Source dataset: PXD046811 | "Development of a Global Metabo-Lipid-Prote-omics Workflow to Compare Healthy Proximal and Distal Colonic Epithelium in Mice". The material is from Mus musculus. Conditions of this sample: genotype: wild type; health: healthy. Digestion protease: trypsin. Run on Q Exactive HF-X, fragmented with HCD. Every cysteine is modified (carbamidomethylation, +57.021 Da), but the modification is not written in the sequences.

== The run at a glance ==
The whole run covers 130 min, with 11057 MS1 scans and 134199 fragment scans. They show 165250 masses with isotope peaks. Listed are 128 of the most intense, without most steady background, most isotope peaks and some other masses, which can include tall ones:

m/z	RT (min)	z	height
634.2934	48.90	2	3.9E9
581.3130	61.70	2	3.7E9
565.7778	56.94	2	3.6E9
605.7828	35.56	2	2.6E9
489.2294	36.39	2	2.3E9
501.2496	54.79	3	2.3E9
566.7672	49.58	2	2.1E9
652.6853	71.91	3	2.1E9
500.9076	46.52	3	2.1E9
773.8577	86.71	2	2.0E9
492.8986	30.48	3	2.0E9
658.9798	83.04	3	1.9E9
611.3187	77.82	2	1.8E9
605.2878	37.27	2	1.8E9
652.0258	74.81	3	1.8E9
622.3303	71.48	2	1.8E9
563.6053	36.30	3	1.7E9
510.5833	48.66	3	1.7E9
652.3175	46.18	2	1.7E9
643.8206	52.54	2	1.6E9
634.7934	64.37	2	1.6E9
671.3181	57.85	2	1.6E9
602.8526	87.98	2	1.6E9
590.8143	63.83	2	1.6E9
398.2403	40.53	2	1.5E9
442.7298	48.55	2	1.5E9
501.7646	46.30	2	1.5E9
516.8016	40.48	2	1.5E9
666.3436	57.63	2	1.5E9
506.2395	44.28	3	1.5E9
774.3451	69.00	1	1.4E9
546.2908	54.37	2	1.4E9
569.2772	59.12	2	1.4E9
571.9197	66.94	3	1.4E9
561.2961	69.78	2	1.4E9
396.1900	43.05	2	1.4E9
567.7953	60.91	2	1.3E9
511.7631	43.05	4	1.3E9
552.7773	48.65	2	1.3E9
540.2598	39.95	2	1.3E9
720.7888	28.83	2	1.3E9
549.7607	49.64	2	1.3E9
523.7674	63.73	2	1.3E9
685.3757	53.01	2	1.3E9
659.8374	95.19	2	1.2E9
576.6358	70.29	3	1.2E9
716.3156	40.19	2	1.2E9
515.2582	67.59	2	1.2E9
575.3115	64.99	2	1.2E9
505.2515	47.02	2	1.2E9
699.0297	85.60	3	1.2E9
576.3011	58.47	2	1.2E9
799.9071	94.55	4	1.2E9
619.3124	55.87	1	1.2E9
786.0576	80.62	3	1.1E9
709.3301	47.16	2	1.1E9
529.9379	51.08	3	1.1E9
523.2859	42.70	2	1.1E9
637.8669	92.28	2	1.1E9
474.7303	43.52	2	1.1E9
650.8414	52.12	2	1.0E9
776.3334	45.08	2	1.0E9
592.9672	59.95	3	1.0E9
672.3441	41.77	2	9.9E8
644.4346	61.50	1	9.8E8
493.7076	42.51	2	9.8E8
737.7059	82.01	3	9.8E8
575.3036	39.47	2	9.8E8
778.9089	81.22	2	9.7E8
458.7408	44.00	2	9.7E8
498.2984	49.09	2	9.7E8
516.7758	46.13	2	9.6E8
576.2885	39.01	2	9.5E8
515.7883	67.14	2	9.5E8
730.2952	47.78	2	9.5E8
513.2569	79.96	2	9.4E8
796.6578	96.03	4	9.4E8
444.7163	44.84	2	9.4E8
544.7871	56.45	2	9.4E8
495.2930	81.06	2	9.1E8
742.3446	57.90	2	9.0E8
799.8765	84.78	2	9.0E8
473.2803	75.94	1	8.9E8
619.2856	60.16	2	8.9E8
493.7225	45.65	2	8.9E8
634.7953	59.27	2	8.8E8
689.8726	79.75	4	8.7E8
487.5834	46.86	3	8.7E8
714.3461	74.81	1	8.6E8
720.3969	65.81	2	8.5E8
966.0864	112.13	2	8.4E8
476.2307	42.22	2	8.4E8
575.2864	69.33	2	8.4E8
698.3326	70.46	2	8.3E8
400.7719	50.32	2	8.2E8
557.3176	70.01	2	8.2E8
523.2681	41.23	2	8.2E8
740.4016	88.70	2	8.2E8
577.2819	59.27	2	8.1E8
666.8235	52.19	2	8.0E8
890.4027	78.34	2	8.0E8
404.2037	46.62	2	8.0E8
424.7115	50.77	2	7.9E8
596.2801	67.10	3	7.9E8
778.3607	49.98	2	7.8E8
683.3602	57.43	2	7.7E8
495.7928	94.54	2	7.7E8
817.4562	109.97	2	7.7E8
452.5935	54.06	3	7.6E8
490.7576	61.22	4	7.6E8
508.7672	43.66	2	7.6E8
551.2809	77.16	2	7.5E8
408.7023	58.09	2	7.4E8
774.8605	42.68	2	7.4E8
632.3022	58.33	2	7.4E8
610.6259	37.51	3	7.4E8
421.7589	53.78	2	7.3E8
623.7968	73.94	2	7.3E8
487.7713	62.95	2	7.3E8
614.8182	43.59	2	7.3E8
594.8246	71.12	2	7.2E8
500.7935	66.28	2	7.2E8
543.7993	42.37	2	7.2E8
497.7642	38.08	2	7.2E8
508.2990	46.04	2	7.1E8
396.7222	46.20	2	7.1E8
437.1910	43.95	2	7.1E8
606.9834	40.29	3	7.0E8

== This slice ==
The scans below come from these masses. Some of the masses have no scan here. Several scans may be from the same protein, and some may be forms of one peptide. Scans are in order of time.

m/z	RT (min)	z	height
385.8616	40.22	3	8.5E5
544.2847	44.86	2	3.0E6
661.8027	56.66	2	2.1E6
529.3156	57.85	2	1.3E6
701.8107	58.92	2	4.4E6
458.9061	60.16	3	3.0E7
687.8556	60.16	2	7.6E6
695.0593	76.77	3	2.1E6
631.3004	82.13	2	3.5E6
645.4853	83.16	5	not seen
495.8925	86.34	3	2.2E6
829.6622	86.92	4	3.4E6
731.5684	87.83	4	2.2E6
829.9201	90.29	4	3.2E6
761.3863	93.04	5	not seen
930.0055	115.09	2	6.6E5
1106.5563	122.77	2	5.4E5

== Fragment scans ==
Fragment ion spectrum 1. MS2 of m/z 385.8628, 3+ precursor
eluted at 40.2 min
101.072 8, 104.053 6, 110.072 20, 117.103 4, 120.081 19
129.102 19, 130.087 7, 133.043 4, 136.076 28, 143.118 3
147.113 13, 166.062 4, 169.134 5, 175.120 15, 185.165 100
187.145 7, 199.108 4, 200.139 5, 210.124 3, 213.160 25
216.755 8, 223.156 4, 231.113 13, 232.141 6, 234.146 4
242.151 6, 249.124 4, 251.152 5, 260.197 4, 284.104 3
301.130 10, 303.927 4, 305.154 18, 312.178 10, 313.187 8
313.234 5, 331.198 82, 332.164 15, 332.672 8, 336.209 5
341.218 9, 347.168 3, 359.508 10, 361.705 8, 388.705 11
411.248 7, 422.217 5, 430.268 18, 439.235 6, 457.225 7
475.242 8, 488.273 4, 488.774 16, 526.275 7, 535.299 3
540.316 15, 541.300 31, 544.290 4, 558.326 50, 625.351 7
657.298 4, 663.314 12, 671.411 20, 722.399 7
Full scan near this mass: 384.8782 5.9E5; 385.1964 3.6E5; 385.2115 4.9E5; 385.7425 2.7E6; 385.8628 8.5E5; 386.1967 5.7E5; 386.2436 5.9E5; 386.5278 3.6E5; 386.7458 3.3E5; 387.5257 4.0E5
Top candidate: VCSSPPIHMK, 90%
From: Receptor-type tyrosine-protein phosphatase gamma (Ptprg, Q05909)
Fragment ions: 147.11 [y1]; 625.35 [y5]; 722.40 [y6]; 361.71 [y6^2+]; 129.10 [y1-18]; 130.09 [y1-17]; 104.05 [immonium M]; 110.07 [immonium H]; 133.04 [immonium C(cam)]
Apparently also in the isolation window: VIQVPSK, charge 2, m/z 385.74; its peaks: 213.16 [b2]; 234.15 [y2]; 331.20 [y3]; 341.22 [b3]; 430.27 [y4]; 558.33 [y5]; 671.41 [y6]

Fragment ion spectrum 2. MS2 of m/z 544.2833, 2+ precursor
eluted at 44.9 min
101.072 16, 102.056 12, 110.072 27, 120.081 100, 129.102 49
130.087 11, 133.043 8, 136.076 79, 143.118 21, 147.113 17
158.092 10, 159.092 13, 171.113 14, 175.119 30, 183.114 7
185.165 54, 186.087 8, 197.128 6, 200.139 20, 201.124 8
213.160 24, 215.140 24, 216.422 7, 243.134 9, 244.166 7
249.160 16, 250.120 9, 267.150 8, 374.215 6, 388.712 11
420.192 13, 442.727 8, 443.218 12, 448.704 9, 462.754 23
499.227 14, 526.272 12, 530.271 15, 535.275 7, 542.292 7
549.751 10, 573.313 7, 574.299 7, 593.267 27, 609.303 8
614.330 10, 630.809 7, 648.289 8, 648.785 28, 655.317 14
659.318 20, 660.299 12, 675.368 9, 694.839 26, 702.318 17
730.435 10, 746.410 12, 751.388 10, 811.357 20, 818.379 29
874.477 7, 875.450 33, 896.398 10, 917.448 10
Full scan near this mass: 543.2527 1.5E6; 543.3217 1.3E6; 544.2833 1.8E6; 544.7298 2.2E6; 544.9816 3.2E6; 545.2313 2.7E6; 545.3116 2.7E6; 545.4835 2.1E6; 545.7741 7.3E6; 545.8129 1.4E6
Top candidate: GLVYEDVHR, 99%
From: Rho guanine nucleotide exchange factor 10-like protein (Arhgef10l, A2AWP8)
Fragment ions: 175.12 [y1]; 526.27 [y4]; 655.32 [y5]; 818.38 [y6]; 917.45 [y7]; 171.11 [b2]; 158.09 [y1-17]; 143.12 [a2]; 535.28 [precursor-18^2+]; 102.06 [immonium E]; 110.07 [immonium H]; 136.08 [immonium Y]

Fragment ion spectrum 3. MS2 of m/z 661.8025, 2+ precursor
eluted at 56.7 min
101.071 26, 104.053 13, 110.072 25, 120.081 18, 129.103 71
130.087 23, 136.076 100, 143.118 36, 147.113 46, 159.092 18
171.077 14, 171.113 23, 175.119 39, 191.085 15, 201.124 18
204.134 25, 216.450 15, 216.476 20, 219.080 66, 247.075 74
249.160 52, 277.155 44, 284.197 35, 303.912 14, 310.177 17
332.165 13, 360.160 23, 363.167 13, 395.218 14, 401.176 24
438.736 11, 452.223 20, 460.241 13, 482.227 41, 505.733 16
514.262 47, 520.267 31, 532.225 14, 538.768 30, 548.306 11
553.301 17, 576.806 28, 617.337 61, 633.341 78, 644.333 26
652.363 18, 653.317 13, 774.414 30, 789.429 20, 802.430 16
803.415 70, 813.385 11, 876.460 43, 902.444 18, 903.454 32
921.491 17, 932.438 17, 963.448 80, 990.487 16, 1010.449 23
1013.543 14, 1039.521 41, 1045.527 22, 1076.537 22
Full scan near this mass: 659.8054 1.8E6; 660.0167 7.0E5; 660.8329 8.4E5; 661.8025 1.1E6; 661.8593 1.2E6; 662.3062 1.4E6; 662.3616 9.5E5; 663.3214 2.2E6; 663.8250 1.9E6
Top candidate: DMICWGEQKR, 99%
From: Phosphomevalonate kinase (Pmvk, Q9D1G2)
Fragment ions: 175.12 [y1]; 617.34 [y5]; 803.42 [y6]; 963.45 [y7]; 482.23 [y7^2+]; 1076.54 [y8]; 538.77 [y8^2+]; 247.08 [b2]; 360.16 [b3]; 219.08 [a2]; 332.17 [a3]; 101.07 [immonium Q]; 104.05 [immonium M]; 159.09 [immonium W]
Apparently also in the isolation window: GLIYSHVTAAYK, charge 2, m/z 661.86; its peaks: 147.11 [y1]; 171.11 [b2]; 284.20 [b3]; 310.18 [y2]; 553.30 [y5]; 652.36 [y6]; 789.43 [y7]; 876.46 [y8]; 1013.54 [b10]; 1039.52 [y9]

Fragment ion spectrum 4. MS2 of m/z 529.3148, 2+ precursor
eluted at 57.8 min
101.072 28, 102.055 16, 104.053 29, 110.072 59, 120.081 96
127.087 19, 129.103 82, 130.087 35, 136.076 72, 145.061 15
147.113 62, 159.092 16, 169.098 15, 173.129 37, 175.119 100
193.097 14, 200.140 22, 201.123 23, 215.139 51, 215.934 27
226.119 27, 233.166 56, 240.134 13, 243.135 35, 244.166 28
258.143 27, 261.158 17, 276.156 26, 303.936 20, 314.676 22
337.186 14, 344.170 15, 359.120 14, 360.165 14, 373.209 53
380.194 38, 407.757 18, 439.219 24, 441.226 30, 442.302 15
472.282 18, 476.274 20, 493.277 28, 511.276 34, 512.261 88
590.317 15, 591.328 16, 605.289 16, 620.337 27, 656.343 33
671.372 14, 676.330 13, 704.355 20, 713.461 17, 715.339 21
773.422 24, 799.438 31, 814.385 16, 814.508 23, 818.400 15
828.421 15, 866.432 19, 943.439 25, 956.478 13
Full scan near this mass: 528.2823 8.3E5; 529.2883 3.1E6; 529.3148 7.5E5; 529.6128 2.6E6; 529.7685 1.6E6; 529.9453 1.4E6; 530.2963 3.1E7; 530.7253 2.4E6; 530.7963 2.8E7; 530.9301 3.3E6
Top candidate: (+43.01)-TVTIKVPEK, 90%
From: Aldehyde dehydrogenase X, mitochondrial (Aldh1b1, Q9CZS1)
Fragment ions: 147.11 [y1]; 276.16 [y2]; 373.21 [y3]; 472.28 [y4]; 713.46 [y6]; 814.51 [y7]; 407.76 [y7^2+]; 145.06 [b1]; 129.10 [y1-18]; 130.09 [y1-17]; 258.14 [y2-18]; 226.12 [b2-18]; 102.06 [immonium E]

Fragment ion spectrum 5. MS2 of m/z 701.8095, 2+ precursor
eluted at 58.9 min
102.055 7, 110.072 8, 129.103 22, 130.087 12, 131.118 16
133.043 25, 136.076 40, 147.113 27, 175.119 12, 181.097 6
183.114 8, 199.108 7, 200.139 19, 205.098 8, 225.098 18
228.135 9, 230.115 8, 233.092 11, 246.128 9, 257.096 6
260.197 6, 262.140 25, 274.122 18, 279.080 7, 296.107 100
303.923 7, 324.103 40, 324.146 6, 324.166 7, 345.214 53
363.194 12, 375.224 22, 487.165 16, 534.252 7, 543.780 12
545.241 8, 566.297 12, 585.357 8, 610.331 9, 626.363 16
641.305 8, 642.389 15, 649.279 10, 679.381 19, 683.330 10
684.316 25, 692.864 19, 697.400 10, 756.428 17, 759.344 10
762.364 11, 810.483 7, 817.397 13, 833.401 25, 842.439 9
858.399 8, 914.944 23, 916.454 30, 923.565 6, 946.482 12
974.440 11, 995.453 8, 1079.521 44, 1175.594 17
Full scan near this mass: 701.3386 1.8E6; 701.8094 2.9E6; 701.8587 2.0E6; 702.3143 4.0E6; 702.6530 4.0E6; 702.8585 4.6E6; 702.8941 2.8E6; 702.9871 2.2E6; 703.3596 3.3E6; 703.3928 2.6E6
Top candidate: CYYCNGPILDK, 99%
From: Paxillin (Pxn, Q8VI36)
Fragment ions: 147.11 [y1]; 262.14 [y2]; 375.22 [y3]; 585.36 [y5]; 642.39 [y6]; 756.43 [y7]; 916.45 [y8]; 1079.52 [y9]; 324.10 [b2]; 487.17 [b3]; 129.10 [y1-18]; 130.09 [y1-17]; 133.04 [a1]; 296.11 [a2]; 136.08 [immonium Y]
Apparently also in the isolation window: QVTQLAIDTEER, charge 2, m/z 701.86; its peaks: 175.12 [y1]; 228.14 [b2]; 534.25 [y4]; 649.28 [y5]; 762.36 [y6]; 833.40 [y7]; 946.48 [y8]; 1175.59 [y10]

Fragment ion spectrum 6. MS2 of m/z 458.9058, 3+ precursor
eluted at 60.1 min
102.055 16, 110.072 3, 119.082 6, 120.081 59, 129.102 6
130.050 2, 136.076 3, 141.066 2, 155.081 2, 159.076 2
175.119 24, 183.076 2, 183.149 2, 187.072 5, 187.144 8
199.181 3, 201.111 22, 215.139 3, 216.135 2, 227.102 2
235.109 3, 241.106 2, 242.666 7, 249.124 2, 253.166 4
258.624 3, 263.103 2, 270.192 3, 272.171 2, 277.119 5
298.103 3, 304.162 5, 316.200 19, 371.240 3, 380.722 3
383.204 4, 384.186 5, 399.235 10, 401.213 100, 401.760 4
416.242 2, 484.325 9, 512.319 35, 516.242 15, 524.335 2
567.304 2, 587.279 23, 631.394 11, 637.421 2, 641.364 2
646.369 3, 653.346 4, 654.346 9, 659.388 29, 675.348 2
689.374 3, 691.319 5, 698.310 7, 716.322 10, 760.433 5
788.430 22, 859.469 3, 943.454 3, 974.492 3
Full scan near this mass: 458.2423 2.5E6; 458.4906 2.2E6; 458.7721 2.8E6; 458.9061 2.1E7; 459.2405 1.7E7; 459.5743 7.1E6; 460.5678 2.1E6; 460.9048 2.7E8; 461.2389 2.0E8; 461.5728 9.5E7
Top candidate: LRELFEADPER, 99%
From: Glucose-6-phosphate isomerase (Gpi, P06745)
Fragment ions: 175.12 [y1]; 304.16 [y2]; 401.21 [y3]; 201.11 [y3^2+]; 516.24 [y4]; 258.62 [y4^2+]; 587.28 [y5]; 716.32 [y6]; 270.19 [b2]; 399.24 [b3]; 512.32 [b4]; 659.39 [b5]; 788.43 [b6]; 859.47 [b7]; 974.49 [b8]; 383.20 [y3-18]; 384.19 [y3-17]; 698.31 [y6-18]; 253.17 [b2-17]; 371.24 [a3]; 484.33 [a4]; 631.39 [a5]; 760.43 [a6]; 159.08 [internal AD-28]; 187.07 [internal AD]; 227.10 [internal PE]; 249.12 [internal FE-28]; 277.12 [internal FE]; 102.06 [immonium E]; 120.08 [immonium F]

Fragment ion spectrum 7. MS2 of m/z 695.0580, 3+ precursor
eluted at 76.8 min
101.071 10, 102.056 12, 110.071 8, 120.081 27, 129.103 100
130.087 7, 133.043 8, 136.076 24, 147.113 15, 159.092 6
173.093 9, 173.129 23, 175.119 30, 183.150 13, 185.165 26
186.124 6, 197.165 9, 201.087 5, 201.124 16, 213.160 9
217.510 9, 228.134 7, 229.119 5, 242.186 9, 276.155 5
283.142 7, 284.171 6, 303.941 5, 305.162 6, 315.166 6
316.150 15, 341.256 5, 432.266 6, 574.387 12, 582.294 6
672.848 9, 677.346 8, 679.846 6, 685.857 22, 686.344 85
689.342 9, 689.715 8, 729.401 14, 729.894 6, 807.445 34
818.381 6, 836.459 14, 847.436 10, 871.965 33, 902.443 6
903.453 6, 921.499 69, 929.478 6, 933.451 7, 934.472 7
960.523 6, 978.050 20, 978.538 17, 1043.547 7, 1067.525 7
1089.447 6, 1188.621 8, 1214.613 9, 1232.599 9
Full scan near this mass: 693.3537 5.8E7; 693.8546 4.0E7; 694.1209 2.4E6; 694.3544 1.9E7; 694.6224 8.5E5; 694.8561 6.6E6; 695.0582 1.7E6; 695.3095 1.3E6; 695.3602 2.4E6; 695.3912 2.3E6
Top candidate: KIVEGVSQPIWLVSDTRR, 90%
From: Phosphomevalonate kinase (Pmvk, Q9D1G2)
Fragment ions: 175.12 [y1]; 432.27 [y3]; 729.40 [y12^2+]; 807.45 [y14^2+]; 871.97 [y15^2+]; 921.50 [y16^2+]; 978.05 [y17^2+]; 242.19 [b2]; 341.26 [b3]; 315.17 [internal VSQ]; 101.07 [immonium Q]; 102.06 [immonium E]; 159.09 [immonium W]

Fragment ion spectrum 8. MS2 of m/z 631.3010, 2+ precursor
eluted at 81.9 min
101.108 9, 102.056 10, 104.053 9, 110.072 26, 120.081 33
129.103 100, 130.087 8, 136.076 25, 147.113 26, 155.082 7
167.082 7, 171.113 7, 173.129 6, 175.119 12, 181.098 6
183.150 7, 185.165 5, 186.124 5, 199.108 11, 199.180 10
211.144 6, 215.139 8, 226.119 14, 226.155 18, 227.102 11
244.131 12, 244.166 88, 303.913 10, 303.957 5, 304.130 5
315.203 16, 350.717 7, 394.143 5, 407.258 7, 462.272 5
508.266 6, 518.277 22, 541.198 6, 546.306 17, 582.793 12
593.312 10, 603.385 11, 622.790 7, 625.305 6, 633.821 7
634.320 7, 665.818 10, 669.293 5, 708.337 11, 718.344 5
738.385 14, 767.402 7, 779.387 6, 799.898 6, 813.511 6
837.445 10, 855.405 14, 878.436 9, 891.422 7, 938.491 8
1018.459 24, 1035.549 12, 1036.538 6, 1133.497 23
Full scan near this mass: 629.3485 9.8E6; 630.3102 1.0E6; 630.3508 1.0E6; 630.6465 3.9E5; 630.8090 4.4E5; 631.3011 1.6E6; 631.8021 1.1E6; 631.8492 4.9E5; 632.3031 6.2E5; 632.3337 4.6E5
Top candidate: KDYFDMFAPK, 99%
From: Paxillin (Pxn, Q8VI36)
Fragment ions: 147.11 [y1]; 244.17 [y2]; 315.20 [y3]; 462.27 [y4]; 593.31 [y5]; 708.34 [y6]; 855.41 [y7]; 1133.50 [y9]; 244.13 [b2]; 669.29 [b5]; 129.10 [y1-18]; 130.09 [y1-17]; 226.16 [y2-18]; 226.12 [b2-18]; 227.10 [b2-17]; 101.11 [a1]; 622.79 [precursor-17^2+]; 394.14 [internal FDM]; 104.05 [immonium M]; 120.08 [immonium F]; 136.08 [immonium Y]

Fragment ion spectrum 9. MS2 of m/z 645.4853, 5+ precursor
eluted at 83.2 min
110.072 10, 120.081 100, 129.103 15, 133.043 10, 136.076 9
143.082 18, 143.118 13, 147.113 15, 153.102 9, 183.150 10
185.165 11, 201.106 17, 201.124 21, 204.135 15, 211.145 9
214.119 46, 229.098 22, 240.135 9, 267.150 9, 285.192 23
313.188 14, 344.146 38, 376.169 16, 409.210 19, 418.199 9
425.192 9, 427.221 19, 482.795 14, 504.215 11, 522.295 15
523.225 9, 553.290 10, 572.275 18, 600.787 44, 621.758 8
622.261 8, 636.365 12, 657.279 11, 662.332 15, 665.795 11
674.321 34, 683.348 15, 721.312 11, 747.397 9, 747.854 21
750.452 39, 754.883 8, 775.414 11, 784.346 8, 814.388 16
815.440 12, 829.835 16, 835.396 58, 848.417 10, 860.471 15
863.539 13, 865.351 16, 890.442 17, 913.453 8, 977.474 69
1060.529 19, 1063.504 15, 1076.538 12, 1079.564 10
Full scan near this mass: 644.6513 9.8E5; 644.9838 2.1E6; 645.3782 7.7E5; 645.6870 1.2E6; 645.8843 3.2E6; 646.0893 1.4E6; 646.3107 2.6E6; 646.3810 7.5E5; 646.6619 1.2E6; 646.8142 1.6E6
Top candidate: TWHPEHFFCAQCGAFFGPEGFHEKDGK, 90%
From: Paxillin (Pxn, Q8VI36)
Fragment ions: 147.11 [y1]; 204.14 [y2]; 572.28 [y10^2+]; 600.79 [y11^2+]; 674.32 [y12^2+]; 747.85 [y13^2+]; 425.19 [b3]; 621.76 [b9^2+]; 657.28 [b10^2+]; 721.31 [b11^2+]; 829.84 [b13^2+]; 865.35 [b14^2+]; 129.10 [y1-18]; 110.07 [immonium H]; 120.08 [immonium F]; 133.04 [immonium C(cam)]; 622.26 [b9^2+ 13C]
Apparently also in the isolation window: AAAVSDIQDLMR, charge 2, m/z 645.33; its peaks: 143.08 [b2]; 214.12 [b3]; 313.19 [b4]; 662.33 [y5]; 775.41 [y6]; 890.44 [y7]; 977.47 [y8]; 1076.54 [y9]

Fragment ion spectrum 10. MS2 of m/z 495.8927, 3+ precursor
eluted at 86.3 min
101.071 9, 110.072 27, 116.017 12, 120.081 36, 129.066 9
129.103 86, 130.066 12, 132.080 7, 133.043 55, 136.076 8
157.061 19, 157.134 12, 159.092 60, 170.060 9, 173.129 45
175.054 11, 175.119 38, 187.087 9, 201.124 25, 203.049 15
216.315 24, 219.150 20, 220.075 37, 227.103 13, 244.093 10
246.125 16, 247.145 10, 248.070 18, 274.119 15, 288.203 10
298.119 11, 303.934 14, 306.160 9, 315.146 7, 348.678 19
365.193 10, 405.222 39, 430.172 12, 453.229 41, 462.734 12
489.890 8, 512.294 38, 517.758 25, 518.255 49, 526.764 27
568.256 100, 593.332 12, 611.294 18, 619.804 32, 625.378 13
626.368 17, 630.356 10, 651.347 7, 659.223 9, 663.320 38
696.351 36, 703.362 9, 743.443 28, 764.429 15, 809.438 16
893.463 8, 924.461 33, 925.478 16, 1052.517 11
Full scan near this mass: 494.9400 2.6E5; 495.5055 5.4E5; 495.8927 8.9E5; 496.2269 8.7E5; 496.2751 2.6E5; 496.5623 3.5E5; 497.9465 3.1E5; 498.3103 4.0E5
Top candidate: CSWQDLKDFMR, 99%
From: Serine/arginine-rich splicing factor 6 (Srsf6, Q3TWW8)
Fragment ions: 175.12 [y1]; 306.16 [y2]; 453.23 [y3]; 568.26 [y4]; 696.35 [y5]; 348.68 [y5^2+]; 809.44 [y6]; 405.22 [y6^2+]; 924.46 [y7]; 462.73 [y7^2+]; 1052.52 [y8]; 526.76 [y8^2+]; 619.80 [y9^2+]; 663.32 [y10^2+]; 248.07 [b2]; 517.76 [y8-18^2+]; 518.26 [y8-17^2+]; 611.29 [y9-17^2+]; 659.22 [b5-18]; 133.04 [a1]; 220.08 [a2]; 489.89 [precursor-18^3+]; 244.09 [internal QD]; 246.13 [internal SW-28]; 274.12 [internal SW]; 315.15 [internal WQ]; 430.17 [internal WQD]; 101.07 [immonium Q]; 120.08 [immonium F]; 159.09 [immonium W]

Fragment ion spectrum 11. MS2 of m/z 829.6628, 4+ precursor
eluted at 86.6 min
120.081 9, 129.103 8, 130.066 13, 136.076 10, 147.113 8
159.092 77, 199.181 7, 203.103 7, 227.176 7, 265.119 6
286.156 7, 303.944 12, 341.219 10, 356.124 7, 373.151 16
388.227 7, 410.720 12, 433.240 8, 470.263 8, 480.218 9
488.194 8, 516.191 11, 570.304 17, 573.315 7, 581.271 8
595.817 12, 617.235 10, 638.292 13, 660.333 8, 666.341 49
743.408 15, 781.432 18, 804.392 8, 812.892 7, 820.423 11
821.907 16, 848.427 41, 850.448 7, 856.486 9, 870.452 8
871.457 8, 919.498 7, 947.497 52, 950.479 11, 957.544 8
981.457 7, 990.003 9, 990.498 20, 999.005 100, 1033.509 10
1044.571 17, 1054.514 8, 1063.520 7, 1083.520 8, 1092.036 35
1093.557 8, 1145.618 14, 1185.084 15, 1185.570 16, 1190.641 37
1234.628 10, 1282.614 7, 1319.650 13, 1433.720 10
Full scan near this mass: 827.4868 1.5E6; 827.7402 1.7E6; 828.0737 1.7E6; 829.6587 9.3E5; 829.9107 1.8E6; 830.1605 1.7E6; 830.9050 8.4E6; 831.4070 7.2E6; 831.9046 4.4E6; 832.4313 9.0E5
Top candidate: VDHQTGPIVWGEPGTNGQHAFYQLIHQGTK, 90%
From: Glucose-6-phosphate isomerase (Gpi, P06745)
Fragment ions: 147.11 [y1]; 433.24 [y4]; 570.30 [y5]; 871.46 [y15^2+]; 950.48 [y17^2+]; 999.01 [y18^2+]; 666.34 [y18^3+]; 1063.52 [y19^2+]; 1092.04 [y20^2+]; 1185.08 [y21^2+]; 1234.63 [y22^2+]; 480.22 [b4]; 581.27 [b5]; 638.29 [b6]; 848.43 [b8]; 947.50 [b9]; 1319.65 [b12]; 660.33 [b12^2+]; 129.10 [y1-18]; 990.00 [y18-18^2+]; 990.50 [y18-17^2+]; 1054.51 [y19-18^2+]; 1083.52 [y20-17^2+]; 1282.61 [y23-17^2+]; 919.50 [a9]; 199.18 [internal LI-28]; 227.18 [internal LI]; 286.16 [internal VW]; 373.15 [internal WGE]; 120.08 [immonium F]; 136.08 [immonium Y]; 159.09 [immonium W]

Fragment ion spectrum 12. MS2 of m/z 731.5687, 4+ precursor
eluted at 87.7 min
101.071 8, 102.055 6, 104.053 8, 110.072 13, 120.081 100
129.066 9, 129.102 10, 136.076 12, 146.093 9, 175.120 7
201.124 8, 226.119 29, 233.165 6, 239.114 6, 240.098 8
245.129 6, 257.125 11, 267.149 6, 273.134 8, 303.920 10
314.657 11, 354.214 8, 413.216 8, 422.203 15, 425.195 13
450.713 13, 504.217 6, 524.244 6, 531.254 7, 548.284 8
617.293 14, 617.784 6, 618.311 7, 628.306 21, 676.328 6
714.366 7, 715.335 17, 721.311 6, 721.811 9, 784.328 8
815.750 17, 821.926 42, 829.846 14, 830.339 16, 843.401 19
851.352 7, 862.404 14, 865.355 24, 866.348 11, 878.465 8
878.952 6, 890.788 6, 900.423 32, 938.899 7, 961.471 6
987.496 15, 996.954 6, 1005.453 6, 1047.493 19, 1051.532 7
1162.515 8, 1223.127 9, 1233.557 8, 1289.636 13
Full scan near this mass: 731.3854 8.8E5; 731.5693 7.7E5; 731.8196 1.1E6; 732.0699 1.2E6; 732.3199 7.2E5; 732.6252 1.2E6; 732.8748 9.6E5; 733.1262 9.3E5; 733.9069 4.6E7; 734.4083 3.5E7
Against scan 9, the neutral mass is about 300.14 Da lighter. Shared peaks include that scan's b3, b11^2+, b13^2+ and b14^2+. Shifted by that mass, divided by the ion's charge: that scan's y10^2+ to 422.20 (y7^2+ here), y11^2+ to 450.71 (y8^2+ here), y12^2+ to 524.24 (y9^2+ here).
Top candidate: TWHPEHFFCAQCGAFFGPEGFHEK, 90%
From: Paxillin (Pxn, Q8VI36)
Fragment ions: 413.22 [y3]; 843.40 [y7]; 422.20 [y7^2+]; 900.42 [y8]; 450.71 [y8^2+]; 1047.49 [y9]; 524.24 [y9^2+]; 425.20 [b3]; 721.31 [b11^2+]; 829.85 [b13^2+]; 865.36 [b14^2+]; 938.90 [b15^2+]; 129.10 [y1-18]; 101.07 [immonium Q]; 102.06 [immonium E]; 110.07 [immonium H]; 120.08 [immonium F]; 721.81 [b11^2+ 13C]

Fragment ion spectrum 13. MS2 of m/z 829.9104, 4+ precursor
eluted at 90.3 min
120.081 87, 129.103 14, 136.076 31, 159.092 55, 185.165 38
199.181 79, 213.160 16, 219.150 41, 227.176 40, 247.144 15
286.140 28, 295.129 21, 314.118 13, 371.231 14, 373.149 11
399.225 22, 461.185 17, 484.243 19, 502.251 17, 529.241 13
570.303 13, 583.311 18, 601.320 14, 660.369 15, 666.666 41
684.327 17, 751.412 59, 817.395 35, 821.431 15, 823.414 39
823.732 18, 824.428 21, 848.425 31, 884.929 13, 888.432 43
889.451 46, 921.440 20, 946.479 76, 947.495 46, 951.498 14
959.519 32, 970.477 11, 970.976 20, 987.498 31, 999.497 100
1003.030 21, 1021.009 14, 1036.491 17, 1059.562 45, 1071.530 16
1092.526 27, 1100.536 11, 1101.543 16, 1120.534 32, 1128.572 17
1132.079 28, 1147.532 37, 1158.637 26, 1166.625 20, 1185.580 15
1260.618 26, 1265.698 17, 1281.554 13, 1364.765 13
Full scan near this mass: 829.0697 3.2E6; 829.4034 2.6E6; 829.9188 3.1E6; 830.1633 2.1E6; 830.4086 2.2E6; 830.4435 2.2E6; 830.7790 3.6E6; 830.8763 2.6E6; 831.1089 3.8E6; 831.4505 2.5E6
Relative to scan 11, this peptide measures about 0.99 Da heavier. Recurring here: that scan's b8, b9 and y5. Moved by the same mass, divided by the ion's charge: that scan's y18^2+ to 999.50, y18^3+ to 666.67, y20^2+ to 1092.53, y21^2+ to 1185.58.
Top candidate: VDHQTGPIVWGEPGTN(+0.98)GQHAFYQLIHQGTK, 55%; else something else, 45%
From: Glucose-6-phosphate isomerase (Gpi, P06745), if the peptide is right
Fragment ions: 570.30 [y5]; 999.50 [y18^2+]; 666.67 [y18^3+]; 1092.53 [y20^2+]; 1185.58 [y21^2+]; 823.73 [y22^3+]; 946.48 [y26^3+]; 848.43 [b8]; 947.50 [b9]; 129.10 [y1-18]; 373.15 [internal WGE]; 120.08 [immonium F]; 136.08 [immonium Y]; 159.09 [immonium W]

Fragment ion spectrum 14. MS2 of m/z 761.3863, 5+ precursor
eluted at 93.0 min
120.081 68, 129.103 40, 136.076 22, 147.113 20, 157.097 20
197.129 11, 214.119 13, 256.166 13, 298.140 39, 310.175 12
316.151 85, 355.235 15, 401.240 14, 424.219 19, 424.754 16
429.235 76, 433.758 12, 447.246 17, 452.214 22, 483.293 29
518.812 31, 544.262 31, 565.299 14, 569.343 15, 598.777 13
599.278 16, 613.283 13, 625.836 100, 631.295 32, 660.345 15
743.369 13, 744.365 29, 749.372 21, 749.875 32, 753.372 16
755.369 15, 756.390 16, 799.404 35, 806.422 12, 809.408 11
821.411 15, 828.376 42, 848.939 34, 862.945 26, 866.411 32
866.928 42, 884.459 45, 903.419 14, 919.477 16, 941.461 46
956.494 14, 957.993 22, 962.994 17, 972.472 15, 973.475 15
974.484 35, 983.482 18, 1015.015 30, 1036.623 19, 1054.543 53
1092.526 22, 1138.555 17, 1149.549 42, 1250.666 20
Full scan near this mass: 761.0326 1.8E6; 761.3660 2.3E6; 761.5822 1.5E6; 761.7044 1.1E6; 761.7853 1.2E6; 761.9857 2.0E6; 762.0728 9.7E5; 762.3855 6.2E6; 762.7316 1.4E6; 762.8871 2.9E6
Top candidate: LRELFEADPERFNNFSLNLNTNHGHILVDYSK, 90%
From: Glucose-6-phosphate isomerase (Gpi, P06745)
Fragment ions: 147.11 [y1]; 749.37 [y13^2+]; 862.95 [y15^2+]; 919.48 [y16^2+]; 962.99 [y17^2+]; 974.48 [b8]; 809.41 [b13^2+]; 866.41 [b14^2+]; 983.48 [b16^2+]; 129.10 [y1-18]; 956.49 [b8-18]; 743.37 [b12-18^2+]; 120.08 [immonium F]; 136.08 [immonium Y]; 749.88 [y13^2+ 13C]
Apparently also in the isolation window: EGSPVLLNCLMYK, charge 2, m/z 762.38; its peaks: 310.18 [y2]; 828.38 [y6]; 941.46 [y7]; 1054.54 [y8]; 1250.67 [y10]

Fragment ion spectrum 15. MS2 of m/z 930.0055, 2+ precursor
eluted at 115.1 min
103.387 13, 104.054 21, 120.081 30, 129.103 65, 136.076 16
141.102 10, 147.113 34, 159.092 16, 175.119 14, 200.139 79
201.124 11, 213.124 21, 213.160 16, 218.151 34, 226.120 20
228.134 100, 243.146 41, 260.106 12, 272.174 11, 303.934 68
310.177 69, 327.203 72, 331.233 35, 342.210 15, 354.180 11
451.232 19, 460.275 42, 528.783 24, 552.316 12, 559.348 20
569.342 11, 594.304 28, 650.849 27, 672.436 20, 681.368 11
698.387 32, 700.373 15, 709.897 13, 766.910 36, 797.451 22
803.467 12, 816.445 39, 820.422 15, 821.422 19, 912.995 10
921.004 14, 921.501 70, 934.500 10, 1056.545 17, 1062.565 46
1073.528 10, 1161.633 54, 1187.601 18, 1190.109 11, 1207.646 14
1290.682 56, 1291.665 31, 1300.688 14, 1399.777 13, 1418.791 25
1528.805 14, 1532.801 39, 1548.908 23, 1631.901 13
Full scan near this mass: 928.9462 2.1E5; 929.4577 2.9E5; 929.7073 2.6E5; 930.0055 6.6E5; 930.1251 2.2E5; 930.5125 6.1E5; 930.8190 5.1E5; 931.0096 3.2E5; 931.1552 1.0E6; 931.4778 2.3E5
Top candidate: NLVNKEVMQMLVELAK, 90%
From: Glucose-6-phosphate isomerase (Gpi, P06745)
Fragment ions: 147.11 [y1]; 218.15 [y2]; 331.23 [y3]; 460.28 [y4]; 559.35 [y5]; 672.44 [y6]; 803.47 [y7]; 1062.57 [y9]; 1161.63 [y10]; 1290.68 [y11]; 1418.79 [y12]; 709.90 [y12^2+]; 1532.80 [y13]; 766.91 [y13^2+]; 1631.90 [y14]; 816.45 [y14^2+]; 228.13 [b2]; 327.20 [b3]; 569.34 [b5]; 698.39 [b6]; 797.45 [b7]; 1056.55 [b9]; 528.78 [b9^2+]; 1187.60 [b10]; 594.30 [b10^2+]; 1300.69 [b11]; 650.85 [b11^2+]; 700.37 [b12^2+]; 1528.81 [b13]; 129.10 [y1-18]; 201.12 [y2-17]; 310.18 [b3-17]; 552.32 [b5-17]; 681.37 [b6-17]; 200.14 [a2]; 921.00 [precursor-18^2+]; 921.50 [precursor-17^2+]; 213.16 [internal LV]; 243.15 [internal NK]; 260.11 [internal MQ]; 104.05 [immonium M]

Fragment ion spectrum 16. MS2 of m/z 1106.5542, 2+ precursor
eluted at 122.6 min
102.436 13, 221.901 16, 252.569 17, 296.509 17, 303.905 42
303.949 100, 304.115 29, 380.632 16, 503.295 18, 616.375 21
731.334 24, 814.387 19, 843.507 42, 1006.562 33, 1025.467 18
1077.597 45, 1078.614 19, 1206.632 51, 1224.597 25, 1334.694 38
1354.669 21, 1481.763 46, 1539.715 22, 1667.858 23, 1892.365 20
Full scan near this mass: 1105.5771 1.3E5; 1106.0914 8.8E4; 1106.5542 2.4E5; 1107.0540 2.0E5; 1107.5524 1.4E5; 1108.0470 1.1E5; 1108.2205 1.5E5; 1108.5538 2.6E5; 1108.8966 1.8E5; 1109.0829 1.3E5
Top candidate: TSDIQWFQEAYGAVIQTVR, 99%
From: Phosphomevalonate kinase (Pmvk, Q9D1G2)
Fragment ions: 503.30 [y4]; 616.38 [y5]; 843.51 [y8]; 1006.56 [y9]; 1077.60 [y10]; 1206.63 [y11]; 1334.69 [y12]; 1481.76 [y13]; 1667.86 [y14]; 304.12 [b3]; 731.33 [b6]

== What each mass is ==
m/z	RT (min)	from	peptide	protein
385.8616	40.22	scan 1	VCSSPPIHMK	Ptprg
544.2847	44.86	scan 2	GLVYEDVHR	Arhgef10l
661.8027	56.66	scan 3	DMICWGEQKR	Pmvk
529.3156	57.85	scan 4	(+43.01)-TVTIKVPEK	Aldh1b1
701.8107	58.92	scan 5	CYYCNGPILDK	Pxn
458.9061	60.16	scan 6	LRELFEADPER	Gpi
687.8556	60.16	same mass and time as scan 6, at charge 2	LRELFEADPER	Gpi
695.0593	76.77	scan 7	KIVEGVSQPIWLVSDTRR	Pmvk
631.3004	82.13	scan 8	KDYFDMFAPK	Pxn
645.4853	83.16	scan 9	TWHPEHFFCAQCGAFFGPEGFHEKDGK	Pxn
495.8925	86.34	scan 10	CSWQDLKDFMR	Srsf6
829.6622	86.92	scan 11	VDHQTGPIVWGEPGTNGQHAFYQLIHQGTK	Gpi
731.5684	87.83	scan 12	TWHPEHFFCAQCGAFFGPEGFHEK	Pxn
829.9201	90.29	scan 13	VDHQTGPIVWGEPGTN(+0.98)GQHAFYQLIHQGTK (uncertain)	Gpi, if the peptide is right
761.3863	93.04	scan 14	LRELFEADPERFNNFSLNLNTNHGHILVDYSK	Gpi
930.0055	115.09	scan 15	NLVNKEVMQMLVELAK	Gpi
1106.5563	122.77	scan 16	TSDIQWFQEAYGAVIQTVR	Pmvk

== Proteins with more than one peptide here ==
- Scans 3, 7 and 16: 3 peptides of Phosphomevalonate kinase (Pmvk, Q9D1G2). These scans cover residues 75-84 and 94-130 of its 192 residues.
- Scans 5, 8, 9 and 12: 4 peptides of Paxillin (Pxn, Q8VI36). These scans cover residues 417-427, 435-461 and 466-475 of its 591 residues.
- Scans 6, 11, 14 and 15: 4 peptides of Glucose-6-phosphate isomerase (Gpi, P06745). These scans cover residues 26-73 and 371-400 of its 558 residues. Scan 13 may belong here too.